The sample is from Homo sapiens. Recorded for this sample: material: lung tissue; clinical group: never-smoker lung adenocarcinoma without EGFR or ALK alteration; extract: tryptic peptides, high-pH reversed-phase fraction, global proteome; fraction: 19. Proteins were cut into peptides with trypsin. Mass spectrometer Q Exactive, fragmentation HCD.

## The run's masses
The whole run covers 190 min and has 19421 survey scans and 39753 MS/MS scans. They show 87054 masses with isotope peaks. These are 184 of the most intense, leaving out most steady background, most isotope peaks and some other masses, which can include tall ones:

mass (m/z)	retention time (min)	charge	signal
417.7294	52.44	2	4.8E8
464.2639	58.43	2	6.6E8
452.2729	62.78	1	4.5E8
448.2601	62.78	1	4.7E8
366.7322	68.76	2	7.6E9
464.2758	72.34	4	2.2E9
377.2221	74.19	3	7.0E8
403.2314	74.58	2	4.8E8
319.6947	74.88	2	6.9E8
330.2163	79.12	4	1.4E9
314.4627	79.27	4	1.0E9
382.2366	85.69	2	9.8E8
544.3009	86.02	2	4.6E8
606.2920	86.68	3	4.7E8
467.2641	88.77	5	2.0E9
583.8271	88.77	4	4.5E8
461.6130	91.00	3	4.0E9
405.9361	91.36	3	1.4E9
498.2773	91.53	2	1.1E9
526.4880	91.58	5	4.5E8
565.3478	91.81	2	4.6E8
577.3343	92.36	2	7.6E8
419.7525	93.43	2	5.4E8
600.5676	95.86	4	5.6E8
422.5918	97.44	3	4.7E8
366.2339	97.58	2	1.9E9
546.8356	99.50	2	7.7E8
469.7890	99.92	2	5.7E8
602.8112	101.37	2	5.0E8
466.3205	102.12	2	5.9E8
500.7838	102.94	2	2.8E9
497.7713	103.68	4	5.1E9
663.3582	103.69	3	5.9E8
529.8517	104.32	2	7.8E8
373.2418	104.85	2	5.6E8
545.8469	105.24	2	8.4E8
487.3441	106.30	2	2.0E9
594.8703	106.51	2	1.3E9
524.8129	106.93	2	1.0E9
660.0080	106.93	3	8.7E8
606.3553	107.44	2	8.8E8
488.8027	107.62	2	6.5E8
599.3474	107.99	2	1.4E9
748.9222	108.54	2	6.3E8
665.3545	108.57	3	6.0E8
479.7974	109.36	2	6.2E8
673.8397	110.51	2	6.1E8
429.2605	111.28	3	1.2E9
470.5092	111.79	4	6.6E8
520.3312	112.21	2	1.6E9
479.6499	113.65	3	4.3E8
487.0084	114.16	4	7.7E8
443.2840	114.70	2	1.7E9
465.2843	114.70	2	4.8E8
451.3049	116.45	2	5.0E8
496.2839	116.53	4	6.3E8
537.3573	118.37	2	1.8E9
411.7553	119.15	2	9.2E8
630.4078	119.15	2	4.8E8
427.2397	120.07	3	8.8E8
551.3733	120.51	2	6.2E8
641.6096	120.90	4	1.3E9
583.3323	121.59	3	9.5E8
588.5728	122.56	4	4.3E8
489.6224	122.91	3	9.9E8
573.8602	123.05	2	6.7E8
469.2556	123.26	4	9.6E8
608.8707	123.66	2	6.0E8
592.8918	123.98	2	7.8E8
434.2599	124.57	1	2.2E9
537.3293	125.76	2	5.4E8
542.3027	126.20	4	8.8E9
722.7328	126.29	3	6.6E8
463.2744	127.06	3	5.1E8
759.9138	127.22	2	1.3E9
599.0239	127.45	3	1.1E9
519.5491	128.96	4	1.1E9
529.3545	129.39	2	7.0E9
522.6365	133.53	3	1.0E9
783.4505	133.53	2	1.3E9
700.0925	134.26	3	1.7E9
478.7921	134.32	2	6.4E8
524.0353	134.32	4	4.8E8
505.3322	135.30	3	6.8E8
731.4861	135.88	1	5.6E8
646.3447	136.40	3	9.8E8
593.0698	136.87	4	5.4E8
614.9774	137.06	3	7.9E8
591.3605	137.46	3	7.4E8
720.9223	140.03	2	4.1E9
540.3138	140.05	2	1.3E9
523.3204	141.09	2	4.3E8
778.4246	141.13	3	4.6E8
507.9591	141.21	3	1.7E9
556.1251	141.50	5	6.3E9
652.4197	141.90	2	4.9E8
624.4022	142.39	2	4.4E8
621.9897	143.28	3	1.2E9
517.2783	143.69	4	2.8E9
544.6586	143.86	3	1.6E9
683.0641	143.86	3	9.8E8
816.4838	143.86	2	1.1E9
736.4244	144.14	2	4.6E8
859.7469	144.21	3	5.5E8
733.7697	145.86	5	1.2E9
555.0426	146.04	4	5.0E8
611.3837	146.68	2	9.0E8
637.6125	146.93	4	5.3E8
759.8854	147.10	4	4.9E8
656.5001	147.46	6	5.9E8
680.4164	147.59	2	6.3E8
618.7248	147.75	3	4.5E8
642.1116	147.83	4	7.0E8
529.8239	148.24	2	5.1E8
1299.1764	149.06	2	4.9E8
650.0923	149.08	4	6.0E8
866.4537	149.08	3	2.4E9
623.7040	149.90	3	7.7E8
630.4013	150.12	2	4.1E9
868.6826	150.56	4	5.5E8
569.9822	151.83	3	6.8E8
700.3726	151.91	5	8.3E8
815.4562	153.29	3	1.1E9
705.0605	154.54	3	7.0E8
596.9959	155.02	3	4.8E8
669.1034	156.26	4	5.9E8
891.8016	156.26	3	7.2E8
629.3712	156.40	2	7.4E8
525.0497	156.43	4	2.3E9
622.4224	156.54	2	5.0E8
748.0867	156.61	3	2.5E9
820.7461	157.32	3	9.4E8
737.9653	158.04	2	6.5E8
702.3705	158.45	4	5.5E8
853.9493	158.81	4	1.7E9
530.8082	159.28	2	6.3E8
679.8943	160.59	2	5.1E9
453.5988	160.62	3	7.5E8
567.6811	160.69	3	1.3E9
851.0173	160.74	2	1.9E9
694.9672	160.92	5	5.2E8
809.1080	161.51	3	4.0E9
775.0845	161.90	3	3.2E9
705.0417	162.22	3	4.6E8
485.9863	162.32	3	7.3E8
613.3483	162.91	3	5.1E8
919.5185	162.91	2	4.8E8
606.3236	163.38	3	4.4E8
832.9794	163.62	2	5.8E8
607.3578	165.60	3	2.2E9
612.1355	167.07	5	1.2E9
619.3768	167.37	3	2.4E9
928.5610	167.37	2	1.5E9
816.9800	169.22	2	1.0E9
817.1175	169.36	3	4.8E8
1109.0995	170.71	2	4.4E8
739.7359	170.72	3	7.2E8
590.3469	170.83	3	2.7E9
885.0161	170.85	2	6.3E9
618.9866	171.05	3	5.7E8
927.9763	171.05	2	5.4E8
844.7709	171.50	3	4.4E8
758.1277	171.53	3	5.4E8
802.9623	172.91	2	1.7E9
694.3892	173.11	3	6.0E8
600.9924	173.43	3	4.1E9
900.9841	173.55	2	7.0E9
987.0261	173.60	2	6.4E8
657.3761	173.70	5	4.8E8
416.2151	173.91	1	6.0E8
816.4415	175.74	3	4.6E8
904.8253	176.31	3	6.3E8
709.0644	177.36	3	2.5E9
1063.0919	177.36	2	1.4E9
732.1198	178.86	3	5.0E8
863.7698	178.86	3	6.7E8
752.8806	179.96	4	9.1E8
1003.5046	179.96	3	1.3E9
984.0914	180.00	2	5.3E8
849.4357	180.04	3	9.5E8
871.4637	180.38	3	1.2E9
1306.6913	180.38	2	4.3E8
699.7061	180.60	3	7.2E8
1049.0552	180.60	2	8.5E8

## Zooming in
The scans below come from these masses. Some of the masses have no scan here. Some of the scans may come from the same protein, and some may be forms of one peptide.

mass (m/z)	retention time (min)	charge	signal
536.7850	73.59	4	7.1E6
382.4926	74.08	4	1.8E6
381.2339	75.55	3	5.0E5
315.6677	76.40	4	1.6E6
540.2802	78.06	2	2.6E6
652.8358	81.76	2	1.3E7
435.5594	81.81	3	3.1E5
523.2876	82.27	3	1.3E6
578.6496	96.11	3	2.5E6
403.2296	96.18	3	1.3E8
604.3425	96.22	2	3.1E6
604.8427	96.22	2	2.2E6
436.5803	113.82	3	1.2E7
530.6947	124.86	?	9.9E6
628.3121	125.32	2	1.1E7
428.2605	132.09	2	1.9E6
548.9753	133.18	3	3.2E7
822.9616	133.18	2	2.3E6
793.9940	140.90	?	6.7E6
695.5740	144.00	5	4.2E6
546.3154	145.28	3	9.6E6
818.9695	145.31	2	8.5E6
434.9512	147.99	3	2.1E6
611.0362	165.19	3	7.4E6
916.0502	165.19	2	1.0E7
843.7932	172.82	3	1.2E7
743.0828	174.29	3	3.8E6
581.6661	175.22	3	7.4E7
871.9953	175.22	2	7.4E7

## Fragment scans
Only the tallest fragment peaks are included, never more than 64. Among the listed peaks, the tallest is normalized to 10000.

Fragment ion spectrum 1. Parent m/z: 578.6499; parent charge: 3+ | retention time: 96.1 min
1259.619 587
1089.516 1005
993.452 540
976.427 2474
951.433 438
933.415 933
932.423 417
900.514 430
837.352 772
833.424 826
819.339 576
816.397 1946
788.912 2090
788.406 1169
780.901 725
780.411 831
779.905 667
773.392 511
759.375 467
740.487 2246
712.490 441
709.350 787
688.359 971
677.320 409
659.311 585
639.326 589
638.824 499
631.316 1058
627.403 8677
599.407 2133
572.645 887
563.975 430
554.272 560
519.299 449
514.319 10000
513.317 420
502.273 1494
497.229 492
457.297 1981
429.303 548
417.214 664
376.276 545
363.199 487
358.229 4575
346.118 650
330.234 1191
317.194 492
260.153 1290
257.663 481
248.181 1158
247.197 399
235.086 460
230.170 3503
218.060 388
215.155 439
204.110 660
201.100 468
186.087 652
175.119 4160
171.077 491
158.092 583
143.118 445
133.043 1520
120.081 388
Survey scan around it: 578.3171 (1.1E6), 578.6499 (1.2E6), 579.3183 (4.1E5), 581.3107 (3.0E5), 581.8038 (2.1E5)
Marked peaks: 175.119 = y1; 519.299 = y4; 260.153 = y4++; 833.424 = y7; 417.214 = y7++; 993.452 = y8; 497.229 = y8++; 638.824 = y11++; 688.359 = y12++; 358.229 = b1; 457.297 = b2; 514.319 = b3; 627.403 = b4; 740.487 = b5; 900.514 = b6; 158.092 = y1-NH3; 502.273 = y4-NH3; 631.316 = y5-NH3; 759.375 = y6-NH3; 816.397 = y7-NH3; 976.427 = y8-NH3; 1089.516 = y9-NH3; 1259.619 = y11-NH3; 330.234 = a1; 429.303 = a2; 599.407 = a4; 712.490 = a5; 572.645 = precursor-NH3+++; 186.087 = internal GQ; 218.060 = internal C[+57.0215]G; 346.118 = internal C[+57.0215]GQ; 133.043 = immonium C(cam); 230.170 = tag ion; 639.326 = y11++ isotope
Candidate: [+229.1629]-QVGIIC[+57.0215]GQESTRR selected as M+1
Certainty: confident
Other contenders: none in contention
From: TGF-beta-activated kinase 1 and MAP3K7-binding protein 1 (TAB1, Q15750)

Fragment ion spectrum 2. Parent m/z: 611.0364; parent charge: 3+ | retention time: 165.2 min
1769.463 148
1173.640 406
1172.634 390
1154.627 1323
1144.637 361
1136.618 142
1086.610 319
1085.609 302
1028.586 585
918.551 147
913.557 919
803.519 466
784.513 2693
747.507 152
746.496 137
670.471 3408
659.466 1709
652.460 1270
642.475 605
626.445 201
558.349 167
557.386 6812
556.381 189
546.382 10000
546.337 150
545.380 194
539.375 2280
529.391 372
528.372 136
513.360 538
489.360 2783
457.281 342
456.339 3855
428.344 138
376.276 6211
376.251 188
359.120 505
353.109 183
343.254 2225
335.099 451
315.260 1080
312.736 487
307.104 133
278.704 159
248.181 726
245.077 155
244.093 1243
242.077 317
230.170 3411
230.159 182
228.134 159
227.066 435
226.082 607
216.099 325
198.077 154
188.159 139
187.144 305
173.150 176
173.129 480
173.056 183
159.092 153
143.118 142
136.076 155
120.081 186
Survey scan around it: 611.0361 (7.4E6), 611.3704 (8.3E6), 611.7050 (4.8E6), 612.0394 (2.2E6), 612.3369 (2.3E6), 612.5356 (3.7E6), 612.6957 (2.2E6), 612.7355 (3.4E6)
Marked peaks: 376.276 = y1; 489.360 = y2; 546.382 = y3; 659.466 = y4; 746.496 = y5; 803.519 = y6; 918.551 = y7; 343.254 = b1; 456.339 = b2; 557.386 = b3; 670.471 = b4; 784.513 = b5; 913.557 = b6; 1028.586 = b7; 1085.609 = b8; 1172.634 = b9; 528.372 = y3-H2O; 539.375 = b3-H2O; 652.460 = b4-H2O; 1154.627 = b9-H2O; 315.260 = a1; 428.344 = a2; 529.391 = a3; 642.475 = a4; 1144.637 = a9; 173.056 = internal DG; 216.099 = internal NE-CO; 226.082 = internal NE-H2O; 227.066 = internal ED-H2O; 228.134 = internal IN; 244.093 = internal NE; 245.077 = internal ED; 359.120 = internal NED; 230.170 = tag ion; 1086.610 = b8 isotope; 1173.640 = b9 isotope
Candidate: [+229.1629]-ILTINEDGSLGLK[+229.1629]
Certainty: confident
Other contenders: none in contention
From: Zinc finger protein 148 (ZNF148, Q9UQR1)

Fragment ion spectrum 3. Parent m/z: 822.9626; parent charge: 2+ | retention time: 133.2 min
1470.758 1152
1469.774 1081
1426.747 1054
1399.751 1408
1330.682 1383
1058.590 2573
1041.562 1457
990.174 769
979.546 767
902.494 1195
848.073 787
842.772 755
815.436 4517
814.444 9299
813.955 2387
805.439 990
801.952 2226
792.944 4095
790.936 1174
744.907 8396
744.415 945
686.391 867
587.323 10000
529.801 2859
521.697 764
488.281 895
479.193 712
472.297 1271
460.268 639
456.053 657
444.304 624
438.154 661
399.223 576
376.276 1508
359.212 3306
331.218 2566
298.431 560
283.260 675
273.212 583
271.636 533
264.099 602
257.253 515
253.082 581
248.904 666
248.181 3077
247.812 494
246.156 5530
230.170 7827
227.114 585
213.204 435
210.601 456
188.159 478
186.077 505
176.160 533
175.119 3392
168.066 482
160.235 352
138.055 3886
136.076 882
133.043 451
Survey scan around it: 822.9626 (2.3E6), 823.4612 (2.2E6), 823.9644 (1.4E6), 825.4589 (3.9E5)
Marked peaks: 175.119 = y1; 246.156 = y2; 488.281 = y4; 1058.590 = y9; 529.801 = y9++; 359.212 = b1; 472.297 = b2; 587.323 = b3; 686.391 = b4; 815.436 = b5; 1399.751 = b10; 1041.562 = y9-NH3; 331.218 = a1; 444.304 = a2; 813.955 = precursor-H2O++; 814.444 = precursor-NH3++; 230.170 = tag ion
Candidate: [+229.1629]-ELDVEVSRLEAR
Certainty: confident
Other contenders: none in contention
From: Periplakin (PPL, O60437)

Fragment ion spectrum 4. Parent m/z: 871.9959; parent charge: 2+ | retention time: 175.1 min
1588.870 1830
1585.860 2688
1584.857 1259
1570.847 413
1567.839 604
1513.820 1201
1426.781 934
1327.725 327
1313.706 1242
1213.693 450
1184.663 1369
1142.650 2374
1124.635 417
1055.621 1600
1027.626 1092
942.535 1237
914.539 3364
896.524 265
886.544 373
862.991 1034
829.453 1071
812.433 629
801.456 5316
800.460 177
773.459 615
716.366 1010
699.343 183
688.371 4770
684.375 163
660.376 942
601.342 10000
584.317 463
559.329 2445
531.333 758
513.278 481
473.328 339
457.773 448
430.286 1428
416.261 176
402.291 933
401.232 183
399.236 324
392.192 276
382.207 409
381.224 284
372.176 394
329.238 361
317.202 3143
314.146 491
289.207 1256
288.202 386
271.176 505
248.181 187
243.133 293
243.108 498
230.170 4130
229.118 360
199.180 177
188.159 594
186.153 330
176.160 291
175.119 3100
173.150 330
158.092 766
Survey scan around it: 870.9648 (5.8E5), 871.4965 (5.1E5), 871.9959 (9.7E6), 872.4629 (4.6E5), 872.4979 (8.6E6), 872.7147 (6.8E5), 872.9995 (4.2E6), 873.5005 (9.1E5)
Marked peaks: 175.119 = y1; 288.202 = y2; 416.261 = y3; 601.342 = y5; 716.366 = y6; 829.453 = y7; 942.535 = y8; 1055.621 = y9; 1184.663 = y10; 1313.706 = y11; 1426.781 = y12; 317.202 = b1; 430.286 = b2; 559.329 = b3; 688.371 = b4; 801.456 = b5; 914.539 = b6; 1027.626 = b7; 1142.650 = b8; 1213.693 = b9; 1327.725 = b10; 158.092 = y1-NH3; 271.176 = y2-NH3; 399.236 = y3-NH3; 513.278 = y4-NH3; 584.317 = y5-NH3; 699.343 = y6-NH3; 812.433 = y7-NH3; 896.524 = b6-H2O; 1124.635 = b8-H2O; 289.207 = a1; 402.291 = a2; 531.333 = a3; 660.376 = a4; 773.459 = a5; 886.544 = a6; 862.991 = precursor-H2O++; 229.118 = internal LD; 243.108 = internal NQ; 243.133 = internal LE; 314.146 = internal ANQ; 372.176 = internal LEE; 230.170 = tag ion
Candidate: [+229.1629]-SLEELLLDANQLR
Certainty: confident
Other contenders: none in contention
From: Protein scribble homolog (SCRIB, Q14160) (or a close relative)

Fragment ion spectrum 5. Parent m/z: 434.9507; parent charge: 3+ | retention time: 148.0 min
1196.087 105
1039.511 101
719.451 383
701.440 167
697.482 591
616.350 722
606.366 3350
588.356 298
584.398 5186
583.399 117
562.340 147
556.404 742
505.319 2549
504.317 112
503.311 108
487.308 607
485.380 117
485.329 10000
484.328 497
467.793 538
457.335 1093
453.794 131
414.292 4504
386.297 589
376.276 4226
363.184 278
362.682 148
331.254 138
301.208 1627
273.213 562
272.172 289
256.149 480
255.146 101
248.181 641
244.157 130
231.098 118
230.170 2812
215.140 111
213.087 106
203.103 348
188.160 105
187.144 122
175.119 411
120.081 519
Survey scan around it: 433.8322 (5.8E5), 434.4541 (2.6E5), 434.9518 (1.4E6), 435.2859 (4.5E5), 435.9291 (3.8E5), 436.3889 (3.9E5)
Marked peaks: 376.276 = y1; 505.319 = y2; 606.366 = y3; 719.451 = y4; 301.208 = b1; 414.292 = b2; 485.329 = b3; 584.398 = b4; 697.482 = b5; 487.308 = y2-H2O; 244.157 = y2-H2O++; 588.356 = y3-H2O; 701.440 = y4-H2O; 273.213 = a1; 386.297 = a2; 457.335 = a3; 556.404 = a4; 187.144 = internal LT-CO; 203.103 = internal TE-CO; 213.087 = internal TE-H2O; 215.140 = internal LT; 231.098 = internal TE; 230.170 = tag ion
Candidate: [+229.1629]-ALAVLTEK[+229.1629]
Certainty: confident
Other contenders: none in contention
From: GRIP and coiled-coil domain-containing protein 1 (GCC1, Q96CN9)

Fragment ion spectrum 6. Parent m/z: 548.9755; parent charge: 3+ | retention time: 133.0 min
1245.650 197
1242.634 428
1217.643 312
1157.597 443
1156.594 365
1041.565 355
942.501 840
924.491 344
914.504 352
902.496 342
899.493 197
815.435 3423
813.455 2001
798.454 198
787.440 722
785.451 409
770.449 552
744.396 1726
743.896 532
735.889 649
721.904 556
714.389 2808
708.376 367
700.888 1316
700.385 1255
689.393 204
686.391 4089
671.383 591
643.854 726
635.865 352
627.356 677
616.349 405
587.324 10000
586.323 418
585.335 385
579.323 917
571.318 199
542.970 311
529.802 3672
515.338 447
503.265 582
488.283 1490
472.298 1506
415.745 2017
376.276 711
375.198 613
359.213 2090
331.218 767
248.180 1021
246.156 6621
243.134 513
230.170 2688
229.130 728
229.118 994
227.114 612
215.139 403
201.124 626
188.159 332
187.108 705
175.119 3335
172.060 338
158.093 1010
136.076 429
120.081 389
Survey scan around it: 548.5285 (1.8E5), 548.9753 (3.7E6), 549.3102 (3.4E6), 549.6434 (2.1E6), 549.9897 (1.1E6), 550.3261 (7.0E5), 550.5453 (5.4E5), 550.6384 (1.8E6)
The same neutral mass as scan 3, in a different charge state and at about the same time. Recurring here: scan 3's b2, b3, b4, b5, y1, y2, y4 and y9++.
Marked peaks: 175.119 = y1; 246.156 = y2; 375.198 = y3; 488.283 = y4; 415.745 = y7++; 529.802 = y9++; 643.854 = y11++; 359.213 = b1; 472.298 = b2; 587.324 = b3; 686.391 = b4; 815.435 = b5; 914.504 = b6; 579.323 = b8++; 635.865 = b9++; 700.385 = b10++; 158.093 = y1-NH3; 229.130 = y2-NH3; 627.356 = y5-NH3; 714.389 = y6-NH3; 813.455 = y7-NH3; 942.501 = y8-NH3; 1041.565 = y9-NH3; 1156.594 = y10-NH3; 331.218 = a1; 787.440 = a5; 542.970 = precursor-H2O+++; 187.108 = internal VS; 201.124 = internal LD-CO; 215.139 = internal LE-CO; 229.118 = internal LD; 243.134 = internal LE; 230.170 = tag ion; 700.888 = b10++ isotope; 1157.597 = y10-NH3 isotope
Candidate: [+229.1629]-ELDVEVSRLEAR
Certainty: confident
Other contenders: none in contention
From: Periplakin (PPL, O60437)

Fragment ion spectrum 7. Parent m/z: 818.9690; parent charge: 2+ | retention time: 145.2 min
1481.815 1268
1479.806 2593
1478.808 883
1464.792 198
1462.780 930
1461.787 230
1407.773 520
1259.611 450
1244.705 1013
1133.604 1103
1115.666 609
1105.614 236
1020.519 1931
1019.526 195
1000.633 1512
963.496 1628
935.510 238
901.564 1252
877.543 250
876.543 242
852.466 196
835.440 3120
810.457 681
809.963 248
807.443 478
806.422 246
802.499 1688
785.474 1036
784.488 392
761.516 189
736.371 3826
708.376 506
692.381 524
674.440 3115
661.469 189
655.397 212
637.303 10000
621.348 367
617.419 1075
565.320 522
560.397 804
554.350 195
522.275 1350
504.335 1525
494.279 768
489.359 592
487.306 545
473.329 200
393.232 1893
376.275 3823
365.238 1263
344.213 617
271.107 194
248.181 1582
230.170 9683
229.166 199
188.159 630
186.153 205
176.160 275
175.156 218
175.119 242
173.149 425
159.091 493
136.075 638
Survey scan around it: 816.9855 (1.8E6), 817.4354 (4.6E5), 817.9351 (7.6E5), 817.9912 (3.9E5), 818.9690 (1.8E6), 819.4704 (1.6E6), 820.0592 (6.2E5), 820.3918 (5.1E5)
Marked peaks: 376.275 = y1; 504.335 = y2; 617.419 = y3; 674.440 = y4; 802.499 = y5; 901.564 = y6; 1000.633 = y7; 1115.666 = y8; 1244.705 = y9; 393.232 = b1; 522.275 = b2; 637.303 = b3; 736.371 = b4; 835.440 = b5; 963.496 = b6; 1020.519 = b7; 1133.604 = b8; 487.306 = y2-NH3; 785.474 = y5-NH3; 365.238 = a1; 494.279 = a2; 708.376 = a4; 807.443 = a5; 1105.614 = a8; 809.963 = precursor-H2O++; 810.457 = precursor-NH3++; 136.075 = immonium Y; 230.170 = tag ion
Candidate: [+229.1629]-YEDVVQGLQK[+229.1629]
Certainty: confident
Other contenders: none in contention
From: Periplakin (PPL, O60437)

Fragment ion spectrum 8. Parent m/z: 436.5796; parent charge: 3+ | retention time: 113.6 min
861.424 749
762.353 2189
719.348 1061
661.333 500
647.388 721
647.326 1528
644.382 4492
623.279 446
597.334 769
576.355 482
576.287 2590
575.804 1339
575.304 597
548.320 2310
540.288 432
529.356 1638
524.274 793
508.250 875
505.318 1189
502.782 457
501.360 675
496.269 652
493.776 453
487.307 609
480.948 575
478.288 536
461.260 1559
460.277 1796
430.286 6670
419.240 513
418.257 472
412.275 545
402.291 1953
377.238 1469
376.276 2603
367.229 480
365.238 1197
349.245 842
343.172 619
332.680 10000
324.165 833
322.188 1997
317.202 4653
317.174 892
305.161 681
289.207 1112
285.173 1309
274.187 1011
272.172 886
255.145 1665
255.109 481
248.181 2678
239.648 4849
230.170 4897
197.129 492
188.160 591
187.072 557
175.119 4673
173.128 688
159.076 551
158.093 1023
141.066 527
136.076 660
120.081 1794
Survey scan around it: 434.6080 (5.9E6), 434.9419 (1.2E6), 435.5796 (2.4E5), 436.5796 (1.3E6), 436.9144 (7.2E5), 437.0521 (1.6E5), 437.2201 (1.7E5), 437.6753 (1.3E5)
Marked peaks: 175.119 = y1; 322.188 = y2; 478.288 = y3; 239.648 = y3++; 332.680 = y5++; 496.269 = y8++; 317.202 = b1; 430.286 = b2; 529.356 = b3; 644.382 = b4; 493.776 = b7++; 158.093 = y1-NH3; 305.161 = y2-NH3; 460.277 = y3-H2O; 461.260 = y3-NH3; 575.304 = y4-H2O; 576.287 = y4-NH3; 647.326 = y5-NH3; 324.165 = y5-NH3++; 762.353 = y6-NH3; 861.424 = y7-NH3; 412.275 = b2-H2O; 289.207 = a1; 402.291 = a2; 501.360 = a3; 159.076 = internal DA-CO; 187.072 = internal DA; 343.172 = internal ADR; 120.081 = immonium F; 230.170 = tag ion
Candidate: [+229.1629]-SLVDADRFR
Certainty: confident
Other contenders: none in contention
From: Gasdermin-B (GSDMB, Q8TAX9)

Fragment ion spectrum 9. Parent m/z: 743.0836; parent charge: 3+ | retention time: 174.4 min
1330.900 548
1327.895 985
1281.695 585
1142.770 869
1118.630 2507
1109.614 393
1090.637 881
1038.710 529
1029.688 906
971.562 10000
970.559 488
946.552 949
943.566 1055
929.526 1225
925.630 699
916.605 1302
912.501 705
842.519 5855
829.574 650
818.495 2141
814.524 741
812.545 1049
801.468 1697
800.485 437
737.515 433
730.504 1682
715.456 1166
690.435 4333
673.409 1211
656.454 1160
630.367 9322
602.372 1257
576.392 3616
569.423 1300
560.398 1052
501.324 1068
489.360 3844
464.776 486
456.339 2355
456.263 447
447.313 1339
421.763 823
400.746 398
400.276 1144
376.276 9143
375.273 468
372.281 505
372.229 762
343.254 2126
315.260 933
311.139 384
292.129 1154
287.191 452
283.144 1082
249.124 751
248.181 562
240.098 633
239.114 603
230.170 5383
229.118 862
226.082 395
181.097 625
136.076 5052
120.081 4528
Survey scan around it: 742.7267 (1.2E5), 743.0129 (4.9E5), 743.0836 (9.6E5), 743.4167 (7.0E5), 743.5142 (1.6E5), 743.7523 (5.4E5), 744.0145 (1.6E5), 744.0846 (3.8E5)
Marked peaks: 376.276 = y1; 489.360 = y2; 576.392 = y3; 690.435 = y4; 818.495 = y5; 946.552 = y6; 1109.614 = y7; 287.191 = b1; 400.276 = b2; 501.324 = b3; 630.367 = b4; 842.519 = b6; 971.562 = b7; 1118.630 = b8; 1281.695 = b9; 673.409 = y4-NH3; 800.485 = y5-H2O; 801.468 = y5-NH3; 400.746 = y5-H2O++; 929.526 = y6-NH3; 464.776 = y6-H2O++; 372.281 = a2; 602.372 = a4; 814.524 = a6; 943.566 = a7; 1090.637 = a8; 229.118 = internal VE; 283.144 = internal FY-CO; 292.129 = internal YQ; 311.139 = internal FY; 120.081 = immonium F; 136.076 = immonium Y; 230.170 = tag ion
Candidate: [+229.1629]-GLTELVEFYQQNSLK[+229.1629]
Certainty: confident
Other contenders: none in contention
From: Proto-oncogene vav (VAV1, P15498)
Likely interfering peptide: [+229.1629]-LLLSVGILAK[+229.1629] (2+, m/z 743.01): 447.313 = y2; 456.339 = b2; 560.398 = y3; 569.423 = b3; 656.454 = b4; 730.504 = y5; 812.545 = b6; 829.574 = y6; 916.605 = y7; 925.630 = b7; 1029.688 = y8; 1038.710 = b8; 1142.770 = y9

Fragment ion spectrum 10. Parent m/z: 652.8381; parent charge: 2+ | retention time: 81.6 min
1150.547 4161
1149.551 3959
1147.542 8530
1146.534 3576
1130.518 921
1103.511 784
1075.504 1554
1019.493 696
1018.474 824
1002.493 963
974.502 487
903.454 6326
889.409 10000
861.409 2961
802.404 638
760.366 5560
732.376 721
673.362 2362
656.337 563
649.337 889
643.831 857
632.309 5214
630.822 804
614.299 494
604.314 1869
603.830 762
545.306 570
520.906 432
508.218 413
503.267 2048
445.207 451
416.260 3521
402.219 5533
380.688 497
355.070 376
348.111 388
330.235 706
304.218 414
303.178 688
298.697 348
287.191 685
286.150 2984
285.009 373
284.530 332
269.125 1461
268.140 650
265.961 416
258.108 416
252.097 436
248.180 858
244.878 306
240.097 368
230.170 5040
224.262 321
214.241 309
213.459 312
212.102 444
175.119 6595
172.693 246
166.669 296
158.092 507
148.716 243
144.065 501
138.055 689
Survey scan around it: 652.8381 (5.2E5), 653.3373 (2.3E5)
Marked peaks: 175.119 = y1; 303.178 = y2; 416.260 = y3; 545.306 = y4; 673.362 = y5; 802.404 = y6; 903.454 = y7; 1018.474 = y8; 287.191 = b1; 402.219 = b2; 503.267 = b3; 632.309 = b4; 760.366 = b5; 889.409 = b6; 1002.493 = b7; 158.092 = y1-NH3; 286.150 = y2-NH3; 656.337 = y5-NH3; 614.299 = b4-H2O; 604.314 = a4; 732.376 = a5; 861.409 = a6; 974.502 = a7; 643.831 = precursor-H2O++; 240.097 = internal EQ-H2O; 258.108 = internal EQ; 230.170 = tag ion
Candidate: [+229.1629]-GDTEQEIQR
Certainty: confident
Other contenders: none in contention
From: Periplakin (PPL, O60437)

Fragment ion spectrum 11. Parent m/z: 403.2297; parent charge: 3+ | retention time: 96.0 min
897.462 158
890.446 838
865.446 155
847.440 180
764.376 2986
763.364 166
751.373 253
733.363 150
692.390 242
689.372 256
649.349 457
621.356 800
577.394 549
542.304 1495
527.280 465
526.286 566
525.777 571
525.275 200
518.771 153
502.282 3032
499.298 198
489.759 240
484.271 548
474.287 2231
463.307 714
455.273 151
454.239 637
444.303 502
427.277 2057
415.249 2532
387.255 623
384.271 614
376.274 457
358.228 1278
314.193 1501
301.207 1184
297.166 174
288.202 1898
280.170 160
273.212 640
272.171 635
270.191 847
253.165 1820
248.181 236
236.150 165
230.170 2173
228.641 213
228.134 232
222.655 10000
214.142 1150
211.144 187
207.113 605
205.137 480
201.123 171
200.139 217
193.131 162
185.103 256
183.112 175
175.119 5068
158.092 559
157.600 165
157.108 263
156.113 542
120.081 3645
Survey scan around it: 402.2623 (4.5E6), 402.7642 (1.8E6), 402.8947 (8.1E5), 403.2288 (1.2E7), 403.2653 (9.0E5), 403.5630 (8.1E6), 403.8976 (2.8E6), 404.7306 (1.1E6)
Marked peaks: 175.119 = y1; 444.303 = y3; 222.655 = y3++; 280.170 = y4++; 454.239 = y8++; 301.207 = b1; 358.228 = b2; 415.249 = b3; 502.282 = b4; 649.349 = b5; 764.376 = b6; 157.108 = y1-H2O; 158.092 = y1-NH3; 314.193 = y2-NH3; 157.600 = y2-NH3++; 427.277 = y3-NH3; 214.142 = y3-NH3++; 542.304 = y4-NH3; 689.372 = y5-NH3; 890.446 = y8-NH3; 484.271 = b4-H2O; 273.212 = a1; 387.255 = a3; 474.287 = a4; 621.356 = a5; 270.191 = internal LR; 120.081 = immonium F; 230.170 = tag ion
Candidate: [+229.1629]-AGGSFDLRR
Certainty: confident
Other contenders: none in contention
From: Synaptogyrin-2 (SYNGR2, O43760)

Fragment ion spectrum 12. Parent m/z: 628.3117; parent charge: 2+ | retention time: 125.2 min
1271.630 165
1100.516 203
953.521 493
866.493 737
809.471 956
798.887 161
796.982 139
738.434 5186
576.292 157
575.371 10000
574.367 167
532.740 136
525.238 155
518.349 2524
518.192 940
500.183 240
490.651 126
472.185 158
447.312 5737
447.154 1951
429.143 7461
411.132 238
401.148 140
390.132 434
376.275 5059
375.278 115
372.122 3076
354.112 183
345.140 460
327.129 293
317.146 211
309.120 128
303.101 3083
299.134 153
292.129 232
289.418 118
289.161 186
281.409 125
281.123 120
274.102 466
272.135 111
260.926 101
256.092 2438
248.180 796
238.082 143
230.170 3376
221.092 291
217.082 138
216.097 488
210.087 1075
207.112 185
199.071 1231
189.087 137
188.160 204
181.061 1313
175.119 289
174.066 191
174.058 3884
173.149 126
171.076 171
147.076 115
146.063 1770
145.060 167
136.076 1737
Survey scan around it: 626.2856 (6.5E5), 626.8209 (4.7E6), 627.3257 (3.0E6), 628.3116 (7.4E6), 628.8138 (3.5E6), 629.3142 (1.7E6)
Marked peaks: 376.275 = y1; 447.312 = y2; 518.349 = y3; 575.371 = y4; 738.434 = y5; 809.471 = y6; 866.493 = y7; 953.521 = y8; 174.058 = b1; 303.101 = b2; 390.132 = b3; 447.154 = b4; 518.192 = b5; 372.122 = b3-H2O; 429.143 = b4-H2O; 500.183 = b5-H2O; 146.063 = a1; 145.060 = internal SG; 189.087 = internal ES-CO; 199.071 = internal ES-H2O; 216.097 = internal SGA; 217.082 = internal ES; 221.092 = internal YG; 256.092 = internal ESG-H2O; 274.102 = internal ESG; 292.129 = internal GAY; 345.140 = internal ESGA; 136.076 = immonium Y; 230.170 = tag ion
Candidate: [+42.0106]-MESGAYGAAK[+229.1629]
Certainty: confident
Other contenders: none in contention
From: Synaptogyrin-2 (SYNGR2, O43760)

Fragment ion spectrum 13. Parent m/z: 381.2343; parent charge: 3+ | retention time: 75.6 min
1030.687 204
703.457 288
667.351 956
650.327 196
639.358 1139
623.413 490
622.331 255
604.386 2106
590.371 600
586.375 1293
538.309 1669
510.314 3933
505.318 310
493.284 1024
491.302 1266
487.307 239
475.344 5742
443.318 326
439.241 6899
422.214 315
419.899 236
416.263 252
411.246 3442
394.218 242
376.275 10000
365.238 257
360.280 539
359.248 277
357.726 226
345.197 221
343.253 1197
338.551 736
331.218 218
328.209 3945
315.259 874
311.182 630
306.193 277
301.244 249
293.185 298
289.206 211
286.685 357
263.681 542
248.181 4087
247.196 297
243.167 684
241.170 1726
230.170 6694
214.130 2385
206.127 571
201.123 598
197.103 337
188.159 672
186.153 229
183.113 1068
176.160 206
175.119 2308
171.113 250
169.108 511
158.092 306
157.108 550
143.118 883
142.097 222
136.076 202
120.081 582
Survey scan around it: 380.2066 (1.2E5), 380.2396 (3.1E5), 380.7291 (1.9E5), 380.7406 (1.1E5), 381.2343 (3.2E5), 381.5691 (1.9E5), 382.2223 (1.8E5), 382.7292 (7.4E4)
Marked peaks: 376.275 = y1; 475.344 = y2; 604.386 = y3; 703.457 = y4; 416.263 = y5++; 214.130 = b2; 311.182 = b3; 439.241 = b4; 538.309 = b5; 667.351 = b6; 359.248 = y1-NH3; 586.375 = y3-H2O; 197.103 = b2-NH3; 422.214 = b4-NH3; 650.327 = b6-NH3; 411.246 = a4; 510.314 = a5; 639.358 = a6; 230.170 = tag ion
Candidate: RGPQVEVK[+229.1629]
Certainty: confident
Other contenders: none in contention
From: Periplakin (PPL, O60437)

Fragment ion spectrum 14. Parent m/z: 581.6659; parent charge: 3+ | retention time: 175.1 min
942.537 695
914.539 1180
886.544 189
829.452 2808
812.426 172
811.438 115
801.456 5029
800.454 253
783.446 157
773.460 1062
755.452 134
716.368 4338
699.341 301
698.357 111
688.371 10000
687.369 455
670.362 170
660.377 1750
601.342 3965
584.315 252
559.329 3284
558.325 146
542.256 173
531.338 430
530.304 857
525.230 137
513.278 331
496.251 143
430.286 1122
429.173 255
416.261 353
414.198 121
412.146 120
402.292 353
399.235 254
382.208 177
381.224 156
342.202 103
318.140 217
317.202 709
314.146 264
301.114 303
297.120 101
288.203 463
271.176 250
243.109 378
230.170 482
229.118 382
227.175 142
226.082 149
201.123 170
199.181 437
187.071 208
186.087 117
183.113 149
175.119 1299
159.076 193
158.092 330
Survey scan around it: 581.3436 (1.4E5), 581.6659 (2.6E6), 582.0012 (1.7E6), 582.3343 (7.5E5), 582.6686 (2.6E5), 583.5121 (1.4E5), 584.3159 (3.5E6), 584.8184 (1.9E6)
The same neutral mass as scan 4, at another charge and at about the same time. Shared peaks include scan 4's b6, y1, y2, y3, y5, y6, y7 and y8.
Marked peaks: 175.119 = y1; 288.203 = y2; 416.261 = y3; 530.304 = y4; 601.342 = y5; 716.368 = y6; 829.452 = y7; 942.537 = y8; 317.202 = b1; 430.286 = b2; 559.329 = b3; 688.371 = b4; 801.456 = b5; 914.539 = b6; 158.092 = y1-NH3; 271.176 = y2-NH3; 399.235 = y3-NH3; 513.278 = y4-NH3; 584.315 = y5-NH3; 698.357 = y6-H2O; 699.341 = y6-NH3; 811.438 = y7-H2O; 812.426 = y7-NH3; 670.362 = b4-H2O; 783.446 = b5-H2O; 402.292 = a2; 531.338 = a3; 660.377 = a4; 773.460 = a5; 886.544 = a6; 159.076 = internal DA-CO; 186.087 = internal AN; 187.071 = internal DA; 199.181 = internal LL-CO; 201.123 = internal LD-CO; 227.175 = internal LL; 229.118 = internal LD; 243.109 = internal NQ; 301.114 = internal DAN; 314.146 = internal ANQ; 342.202 = internal LLD; 414.198 = internal LDAN; 429.173 = internal DANQ; 230.170 = tag ion
Candidate: [+229.1629]-SLEELLLDANQLR
Certainty: confident
Other contenders: none in contention
From: Protein scribble homolog (SCRIB, Q14160) (or a close relative)

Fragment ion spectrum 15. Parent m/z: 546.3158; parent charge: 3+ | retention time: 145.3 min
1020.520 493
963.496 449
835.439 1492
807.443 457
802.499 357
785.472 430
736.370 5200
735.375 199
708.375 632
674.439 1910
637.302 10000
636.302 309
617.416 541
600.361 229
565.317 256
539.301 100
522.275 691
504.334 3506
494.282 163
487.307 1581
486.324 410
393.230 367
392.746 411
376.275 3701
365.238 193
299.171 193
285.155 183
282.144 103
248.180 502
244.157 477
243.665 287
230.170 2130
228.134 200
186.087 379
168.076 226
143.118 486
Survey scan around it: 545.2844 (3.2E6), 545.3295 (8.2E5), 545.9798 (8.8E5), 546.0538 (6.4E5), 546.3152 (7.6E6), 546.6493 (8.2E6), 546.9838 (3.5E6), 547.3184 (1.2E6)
The same neutral mass as scan 7, in a different charge state and at about the same time. Recurring here: that scan's b5, b6, b7, y1, y2, y3, y4 and y5.
Marked peaks: 376.275 = y1; 504.334 = y2; 617.416 = y3; 674.439 = y4; 802.499 = y5; 393.230 = b1; 522.275 = b2; 637.302 = b3; 736.370 = b4; 835.439 = b5; 963.496 = b6; 1020.520 = b7; 486.324 = y2-H2O; 487.307 = y2-NH3; 244.157 = y2-NH3++; 785.472 = y5-NH3; 365.238 = a1; 494.282 = a2; 708.375 = a4; 807.443 = a5; 186.087 = internal QG; 228.134 = internal VQ; 285.155 = internal VQG; 299.171 = internal QGL; 230.170 = tag ion
Candidate: [+229.1629]-YEDVVQGLQK[+229.1629]
Certainty: confident
Other contenders: none in contention
From: Periplakin (PPL, O60437)

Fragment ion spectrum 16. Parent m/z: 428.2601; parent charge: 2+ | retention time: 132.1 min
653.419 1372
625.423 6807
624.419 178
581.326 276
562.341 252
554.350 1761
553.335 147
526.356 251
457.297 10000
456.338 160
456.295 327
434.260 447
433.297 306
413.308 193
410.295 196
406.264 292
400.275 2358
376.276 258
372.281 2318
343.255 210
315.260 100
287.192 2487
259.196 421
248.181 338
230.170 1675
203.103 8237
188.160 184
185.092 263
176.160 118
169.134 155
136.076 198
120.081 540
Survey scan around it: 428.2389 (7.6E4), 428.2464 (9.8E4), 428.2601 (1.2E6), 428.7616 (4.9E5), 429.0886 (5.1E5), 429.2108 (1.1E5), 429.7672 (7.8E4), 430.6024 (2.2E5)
Marked peaks: 203.103 = y2; 287.192 = b1; 400.275 = b2; 457.297 = b3; 554.350 = b4; 653.419 = b5; 185.092 = y2-H2O; 259.196 = a1; 372.281 = a2; 526.356 = a4; 625.423 = a5; 230.170 = tag ion
Candidate: [+229.1629]-GLGPVPS
Certainty: fairly confident
Other contenders: none in contention
From: Protein scribble homolog (SCRIB, Q14160)

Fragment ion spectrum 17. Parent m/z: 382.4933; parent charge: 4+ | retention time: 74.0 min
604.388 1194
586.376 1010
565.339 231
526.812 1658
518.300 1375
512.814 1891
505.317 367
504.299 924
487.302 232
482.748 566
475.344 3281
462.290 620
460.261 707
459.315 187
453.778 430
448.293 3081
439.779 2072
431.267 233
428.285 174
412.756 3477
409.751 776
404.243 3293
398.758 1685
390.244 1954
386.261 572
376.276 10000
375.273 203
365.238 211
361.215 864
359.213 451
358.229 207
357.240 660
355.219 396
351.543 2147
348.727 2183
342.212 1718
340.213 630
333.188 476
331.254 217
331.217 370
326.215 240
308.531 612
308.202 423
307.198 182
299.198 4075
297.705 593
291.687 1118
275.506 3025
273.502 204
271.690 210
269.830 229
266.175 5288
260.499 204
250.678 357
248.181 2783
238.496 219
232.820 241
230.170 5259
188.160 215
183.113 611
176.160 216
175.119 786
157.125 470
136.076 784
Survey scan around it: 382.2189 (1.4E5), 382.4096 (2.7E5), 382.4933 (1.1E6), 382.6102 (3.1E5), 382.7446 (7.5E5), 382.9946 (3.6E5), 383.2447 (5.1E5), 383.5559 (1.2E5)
Against scan 13, the neutral mass is about 385.26 Da heavier. Shared peaks include scan 13's y1, y2 and y3.
Marked peaks: 376.276 = y1; 475.344 = y2; 604.388 = y3; 271.690 = b2++; 348.727 = b4++; 232.820 = b4+++; 412.756 = b5++; 275.506 = b5+++; 462.290 = b6++; 308.531 = b6+++; 526.812 = b7++; 351.543 = b7+++; 586.376 = y3-H2O; 291.687 = b3-NH3++; 340.213 = b4-NH3++; 404.243 = b5-NH3++; 453.778 = b6-NH3++; 518.300 = b7-NH3++; 230.170 = tag ion
Candidate: [+229.1629]-RRGPQVEVK[+229.1629]
Certainty: confident
Other contenders: none in contention
From: Periplakin (PPL, O60437)

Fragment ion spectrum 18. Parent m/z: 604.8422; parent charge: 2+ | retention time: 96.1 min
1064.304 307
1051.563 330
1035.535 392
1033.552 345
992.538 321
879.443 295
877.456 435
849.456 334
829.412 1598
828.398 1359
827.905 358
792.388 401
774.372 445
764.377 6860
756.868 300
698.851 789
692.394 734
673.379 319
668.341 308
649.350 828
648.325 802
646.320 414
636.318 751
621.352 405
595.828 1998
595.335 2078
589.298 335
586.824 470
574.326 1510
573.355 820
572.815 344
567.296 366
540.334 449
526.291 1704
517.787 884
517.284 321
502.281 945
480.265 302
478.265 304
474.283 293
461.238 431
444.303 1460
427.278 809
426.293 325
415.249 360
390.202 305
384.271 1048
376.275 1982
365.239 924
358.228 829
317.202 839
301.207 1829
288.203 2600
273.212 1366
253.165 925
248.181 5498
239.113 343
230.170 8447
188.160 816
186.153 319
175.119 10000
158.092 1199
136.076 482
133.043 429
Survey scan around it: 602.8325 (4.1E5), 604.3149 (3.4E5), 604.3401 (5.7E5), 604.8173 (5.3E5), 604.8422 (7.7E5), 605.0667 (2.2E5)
Marked peaks: 175.119 = y1; 444.303 = y3; 301.207 = b1; 358.228 = b2; 415.249 = b3; 502.281 = b4; 649.350 = b5; 764.377 = b6; 877.456 = b7; 1033.552 = b8; 517.284 = b8++; 158.092 = y1-NH3; 426.293 = y3-H2O; 427.278 = y3-NH3; 273.212 = a1; 474.283 = a4; 621.352 = a5; 595.335 = precursor-H2O++; 595.828 = precursor-NH3++; 230.170 = tag ion; 517.787 = b8++ isotope
Candidate: [+229.1629]-AGGSFDLRR selected as M+1
Certainty: confident
Other contenders: none in contention
From: Synaptogyrin-2 (SYNGR2, O43760)

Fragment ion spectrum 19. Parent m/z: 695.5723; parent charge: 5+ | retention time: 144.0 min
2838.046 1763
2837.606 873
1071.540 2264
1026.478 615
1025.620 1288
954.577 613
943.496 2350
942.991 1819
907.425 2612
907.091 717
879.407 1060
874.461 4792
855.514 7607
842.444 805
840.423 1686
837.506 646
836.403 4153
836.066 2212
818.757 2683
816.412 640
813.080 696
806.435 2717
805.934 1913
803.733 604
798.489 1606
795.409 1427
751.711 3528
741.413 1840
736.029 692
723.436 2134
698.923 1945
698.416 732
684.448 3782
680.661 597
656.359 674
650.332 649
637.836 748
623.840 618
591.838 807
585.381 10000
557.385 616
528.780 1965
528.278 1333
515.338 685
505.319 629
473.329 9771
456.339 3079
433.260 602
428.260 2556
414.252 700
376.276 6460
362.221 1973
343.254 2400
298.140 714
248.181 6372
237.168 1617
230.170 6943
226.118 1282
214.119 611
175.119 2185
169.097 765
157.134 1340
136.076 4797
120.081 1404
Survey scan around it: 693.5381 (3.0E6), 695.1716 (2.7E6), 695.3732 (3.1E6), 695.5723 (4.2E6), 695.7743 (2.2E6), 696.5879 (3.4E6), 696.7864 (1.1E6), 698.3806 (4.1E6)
Marked peaks: 175.119 = y1; 623.840 = y12++; 650.332 = y18+++; 736.029 = y21+++; 816.412 = y23+++; 343.254 = b1; 456.339 = b2; 585.381 = b3; 684.448 = b4; 798.489 = b5; 855.514 = b6; 954.577 = b7; 1025.620 = b8; 842.444 = y9-CH4SO; 591.838 = y12-CH4SO++; 837.506 = b6-H2O; 557.385 = a3; 230.170 = tag ion
Candidate: [+229.1629]-LLEVNGVALQGAEHHEAVEALRGAGTAVQM[+15.9949]R selected as M+2
Certainty: leaning
Other contenders: [+229.1629]-LLEVNGVALQGAEHHEAVEALRGAGTAVQ[+0.9840]M[+15.9949]R selected as M+1 (doubtful)
The extra dalton could be deamidation or an isotope peak.
From: Protein scribble homolog (SCRIB, Q14160)

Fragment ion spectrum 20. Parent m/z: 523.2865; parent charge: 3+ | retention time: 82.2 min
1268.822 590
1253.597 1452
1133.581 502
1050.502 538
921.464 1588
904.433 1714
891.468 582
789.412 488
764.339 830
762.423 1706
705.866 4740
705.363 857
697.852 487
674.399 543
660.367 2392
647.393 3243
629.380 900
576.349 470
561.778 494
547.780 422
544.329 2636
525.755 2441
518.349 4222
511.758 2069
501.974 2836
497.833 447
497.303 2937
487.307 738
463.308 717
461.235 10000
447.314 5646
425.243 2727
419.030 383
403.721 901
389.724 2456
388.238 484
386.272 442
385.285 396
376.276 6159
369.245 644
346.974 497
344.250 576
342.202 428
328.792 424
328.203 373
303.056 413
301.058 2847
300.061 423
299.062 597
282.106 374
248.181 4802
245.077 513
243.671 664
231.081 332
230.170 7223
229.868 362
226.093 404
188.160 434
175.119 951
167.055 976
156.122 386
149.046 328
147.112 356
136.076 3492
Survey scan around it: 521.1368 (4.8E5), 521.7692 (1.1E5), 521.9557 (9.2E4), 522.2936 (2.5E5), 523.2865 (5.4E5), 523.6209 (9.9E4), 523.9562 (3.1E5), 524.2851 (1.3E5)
Marked peaks: 376.276 = y1; 447.314 = y2; 518.349 = y3; 647.393 = y4; 762.423 = y5; 891.468 = y6; 386.272 = b1; 403.721 = b4++; 921.464 = b5; 461.235 = b5++; 1050.502 = b6; 525.755 = b6++; 629.380 = y4-H2O; 497.303 = b2-NH3; 660.367 = b3-NH3; 789.412 = b4-NH3; 904.433 = b5-NH3; 245.077 = internal ED; 136.076 = immonium Y; 230.170 = tag ion
Candidate: [+229.1629]-RQYEDEAAK[+229.1629]
Certainty: confident
Other contenders: none in contention
From: Periplakin (PPL, O60437)

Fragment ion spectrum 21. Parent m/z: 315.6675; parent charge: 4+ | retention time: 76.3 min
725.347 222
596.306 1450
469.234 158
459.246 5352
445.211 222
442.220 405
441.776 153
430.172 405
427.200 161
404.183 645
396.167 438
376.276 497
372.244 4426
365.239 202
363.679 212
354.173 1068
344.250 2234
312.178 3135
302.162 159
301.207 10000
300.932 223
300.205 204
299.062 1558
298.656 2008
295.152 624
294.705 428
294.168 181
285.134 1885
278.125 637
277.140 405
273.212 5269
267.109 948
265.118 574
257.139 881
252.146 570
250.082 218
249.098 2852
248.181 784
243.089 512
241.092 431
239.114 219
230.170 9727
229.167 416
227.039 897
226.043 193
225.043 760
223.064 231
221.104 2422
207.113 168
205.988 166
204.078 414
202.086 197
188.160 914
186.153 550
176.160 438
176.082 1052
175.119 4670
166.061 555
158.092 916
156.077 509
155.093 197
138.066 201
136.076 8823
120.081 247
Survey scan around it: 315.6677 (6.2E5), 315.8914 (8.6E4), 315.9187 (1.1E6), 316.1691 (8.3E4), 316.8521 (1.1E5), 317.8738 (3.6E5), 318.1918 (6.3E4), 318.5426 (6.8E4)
Marked peaks: 175.119 = y1; 312.178 = y2; 459.246 = y3; 596.306 = y4; 298.656 = y4++; 725.347 = y5; 301.207 = b1; 372.244 = b2; 158.092 = y1-NH3; 294.168 = y2-H2O; 295.152 = y2-NH3; 442.220 = y3-NH3; 354.173 = y5-H2O++; 273.212 = a1; 344.250 = a2; 239.114 = internal EH-CO; 249.098 = internal EH-H2O; 257.139 = internal HF-CO; 267.109 = internal EH; 285.134 = internal HF; 430.172 = internal YEH; 120.081 = immonium F; 136.076 = immonium Y; 230.170 = tag ion
Candidate: [+229.1629]-AAYEHFHR
Certainty: confident
Other contenders: none in contention
From: Periplakin (PPL, O60437)

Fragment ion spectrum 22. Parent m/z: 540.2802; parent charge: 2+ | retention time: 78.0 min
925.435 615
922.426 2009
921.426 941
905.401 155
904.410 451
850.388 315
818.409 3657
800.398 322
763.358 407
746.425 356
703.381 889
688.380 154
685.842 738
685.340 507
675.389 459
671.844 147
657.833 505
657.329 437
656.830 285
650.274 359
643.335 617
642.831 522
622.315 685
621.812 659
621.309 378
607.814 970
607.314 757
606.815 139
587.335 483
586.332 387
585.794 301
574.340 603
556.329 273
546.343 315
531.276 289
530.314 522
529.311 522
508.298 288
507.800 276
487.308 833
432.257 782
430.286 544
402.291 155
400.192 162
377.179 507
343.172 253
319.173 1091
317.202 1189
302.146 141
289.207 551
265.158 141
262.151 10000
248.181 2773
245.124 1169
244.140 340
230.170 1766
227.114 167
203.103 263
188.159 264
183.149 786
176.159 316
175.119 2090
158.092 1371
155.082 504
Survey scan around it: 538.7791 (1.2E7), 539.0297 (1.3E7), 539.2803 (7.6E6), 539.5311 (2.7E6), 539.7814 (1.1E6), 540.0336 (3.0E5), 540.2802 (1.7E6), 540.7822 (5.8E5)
Marked peaks: 175.119 = y1; 262.151 = y2; 377.179 = y3; 650.274 = y6; 763.358 = y7; 317.202 = b1; 430.286 = b2; 487.308 = b3; 574.340 = b4; 703.381 = b5; 818.409 = b6; 158.092 = y1-NH3; 244.140 = y2-H2O; 245.124 = y2-NH3; 556.329 = b4-H2O; 800.398 = b6-H2O; 289.207 = a1; 402.291 = a2; 546.343 = a4; 675.389 = a5; 531.276 = precursor-H2O++; 230.170 = tag ion
Candidate: [+229.1629]-SLGSEDSR
Certainty: confident
Other contenders: none in contention
From: Gasdermin-B (GSDMB, Q8TAX9)

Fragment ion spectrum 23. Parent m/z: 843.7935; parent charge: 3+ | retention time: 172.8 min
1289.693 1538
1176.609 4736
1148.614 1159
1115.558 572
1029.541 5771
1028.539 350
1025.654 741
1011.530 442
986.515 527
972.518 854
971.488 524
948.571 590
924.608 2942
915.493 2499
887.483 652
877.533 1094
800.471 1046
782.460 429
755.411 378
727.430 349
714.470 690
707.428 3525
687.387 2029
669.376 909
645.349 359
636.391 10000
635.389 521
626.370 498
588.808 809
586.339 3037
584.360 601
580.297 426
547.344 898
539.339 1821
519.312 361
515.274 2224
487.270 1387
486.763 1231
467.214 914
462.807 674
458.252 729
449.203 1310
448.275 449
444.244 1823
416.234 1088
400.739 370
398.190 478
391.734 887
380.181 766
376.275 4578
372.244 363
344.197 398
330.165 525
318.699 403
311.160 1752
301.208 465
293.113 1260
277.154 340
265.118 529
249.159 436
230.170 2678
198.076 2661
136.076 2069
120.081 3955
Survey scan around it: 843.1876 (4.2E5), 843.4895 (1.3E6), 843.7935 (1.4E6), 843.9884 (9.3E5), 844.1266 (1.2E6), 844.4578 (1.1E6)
Marked peaks: 376.275 = y1; 539.339 = y2; 636.391 = y3; 318.699 = y3++; 707.428 = y4; 877.533 = y6; 948.571 = y7; 301.208 = b1; 416.234 = b2; 487.270 = b3; 586.339 = b4; 687.387 = b5; 800.471 = b6; 915.493 = b7; 972.518 = b8; 1029.541 = b9; 1176.609 = b10; 1289.693 = b11; 669.376 = b5-H2O; 782.460 = b6-H2O; 1011.530 = b9-H2O; 1148.614 = a10; 249.159 = internal IY-CO; 265.118 = internal YE-CO; 277.154 = internal IY; 293.113 = internal YE; 330.165 = internal TLD; 120.081 = immonium F; 136.076 = immonium Y; 230.170 = tag ion
Candidate: [+229.1629]-ADAVTLDGGFIYEAGLAPYK[+229.1629]
Certainty: confident
Other contenders: none in contention
From: Lactotransferrin (LTF, P02788)

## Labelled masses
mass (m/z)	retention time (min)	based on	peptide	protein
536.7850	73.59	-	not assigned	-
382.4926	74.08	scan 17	[+229.1629]-RRGPQVEVK[+229.1629]	PPL
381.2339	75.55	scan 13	RGPQVEVK[+229.1629]	PPL
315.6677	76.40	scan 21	[+229.1629]-AAYEHFHR	PPL
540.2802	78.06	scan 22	[+229.1629]-SLGSEDSR	GSDMB
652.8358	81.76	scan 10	[+229.1629]-GDTEQEIQR	PPL
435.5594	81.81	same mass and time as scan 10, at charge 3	[+229.1629]-GDTEQEIQR	PPL
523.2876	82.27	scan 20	[+229.1629]-RQYEDEAAK[+229.1629]	PPL
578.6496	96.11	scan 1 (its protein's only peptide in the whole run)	[+229.1629]-QVGIIC[+57.0215]GQESTRR selected as M+1	TAB1 (rests on one peptide)
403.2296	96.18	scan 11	[+229.1629]-AGGSFDLRR	SYNGR2
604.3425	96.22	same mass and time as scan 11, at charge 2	[+229.1629]-AGGSFDLRR	SYNGR2
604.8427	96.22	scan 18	[+229.1629]-AGGSFDLRR selected as M+1	SYNGR2
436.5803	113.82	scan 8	[+229.1629]-SLVDADRFR	GSDMB
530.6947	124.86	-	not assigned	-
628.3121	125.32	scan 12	[+42.0106]-MESGAYGAAK[+229.1629]	SYNGR2
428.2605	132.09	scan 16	[+229.1629]-GLGPVPS	SCRIB
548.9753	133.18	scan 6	[+229.1629]-ELDVEVSRLEAR	PPL
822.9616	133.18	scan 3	[+229.1629]-ELDVEVSRLEAR	PPL
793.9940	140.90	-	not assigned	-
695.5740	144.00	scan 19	[+229.1629]-LLEVNGVALQGAEHHEAVEALRGAGTAVQM[+15.9949]R selected as M+2 (uncertain)	SCRIB
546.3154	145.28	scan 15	[+229.1629]-YEDVVQGLQK[+229.1629]	PPL
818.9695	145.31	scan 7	[+229.1629]-YEDVVQGLQK[+229.1629]	PPL
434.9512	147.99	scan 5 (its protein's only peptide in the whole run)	[+229.1629]-ALAVLTEK[+229.1629]	GCC1 (rests on one peptide)
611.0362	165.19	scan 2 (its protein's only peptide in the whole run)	[+229.1629]-ILTINEDGSLGLK[+229.1629]	ZNF148 (rests on one peptide)
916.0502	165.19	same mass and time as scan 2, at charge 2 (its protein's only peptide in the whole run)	[+229.1629]-ILTINEDGSLGLK[+229.1629]	ZNF148 (rests on one peptide)
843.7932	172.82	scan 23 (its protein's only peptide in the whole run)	[+229.1629]-ADAVTLDGGFIYEAGLAPYK[+229.1629]	LTF (rests on one peptide)
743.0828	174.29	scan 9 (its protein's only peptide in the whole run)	[+229.1629]-GLTELVEFYQQNSLK[+229.1629]	VAV1 (rests on one peptide)
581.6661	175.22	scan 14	[+229.1629]-SLEELLLDANQLR	SCRIB (or a close relative)
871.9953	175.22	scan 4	[+229.1629]-SLEELLLDANQLR	SCRIB (or a close relative)

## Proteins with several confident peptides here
- Scans 3, 6, 7, 10, 13, 15, 17, 20 and 21: 7 peptides of Periplakin (PPL, O60437). These scans cover residues 374-383, 730-737, 1135-1143, 1221-1229, 1510-1518 and 1532-1543 of its 1756 residues.
- Scans 4, 14, 16 and 19: 3 peptides of Protein scribble homolog (SCRIB, Q14160). These scans cover residues 37-49, 780-810 and 1649-1655 of its 1655 residues. 1 of the peptides could also come from a close relative.
- Scans 8 and 22: 2 peptides of Gasdermin-B (GSDMB, Q8TAX9). These scans cover residues 27-35 and 245-252 of its 416 residues.
- Scans 11, 12 and 18: 2 peptides of Synaptogyrin-2 (SYNGR2, O43760). These scans cover residues 1-19 of its 224 residues.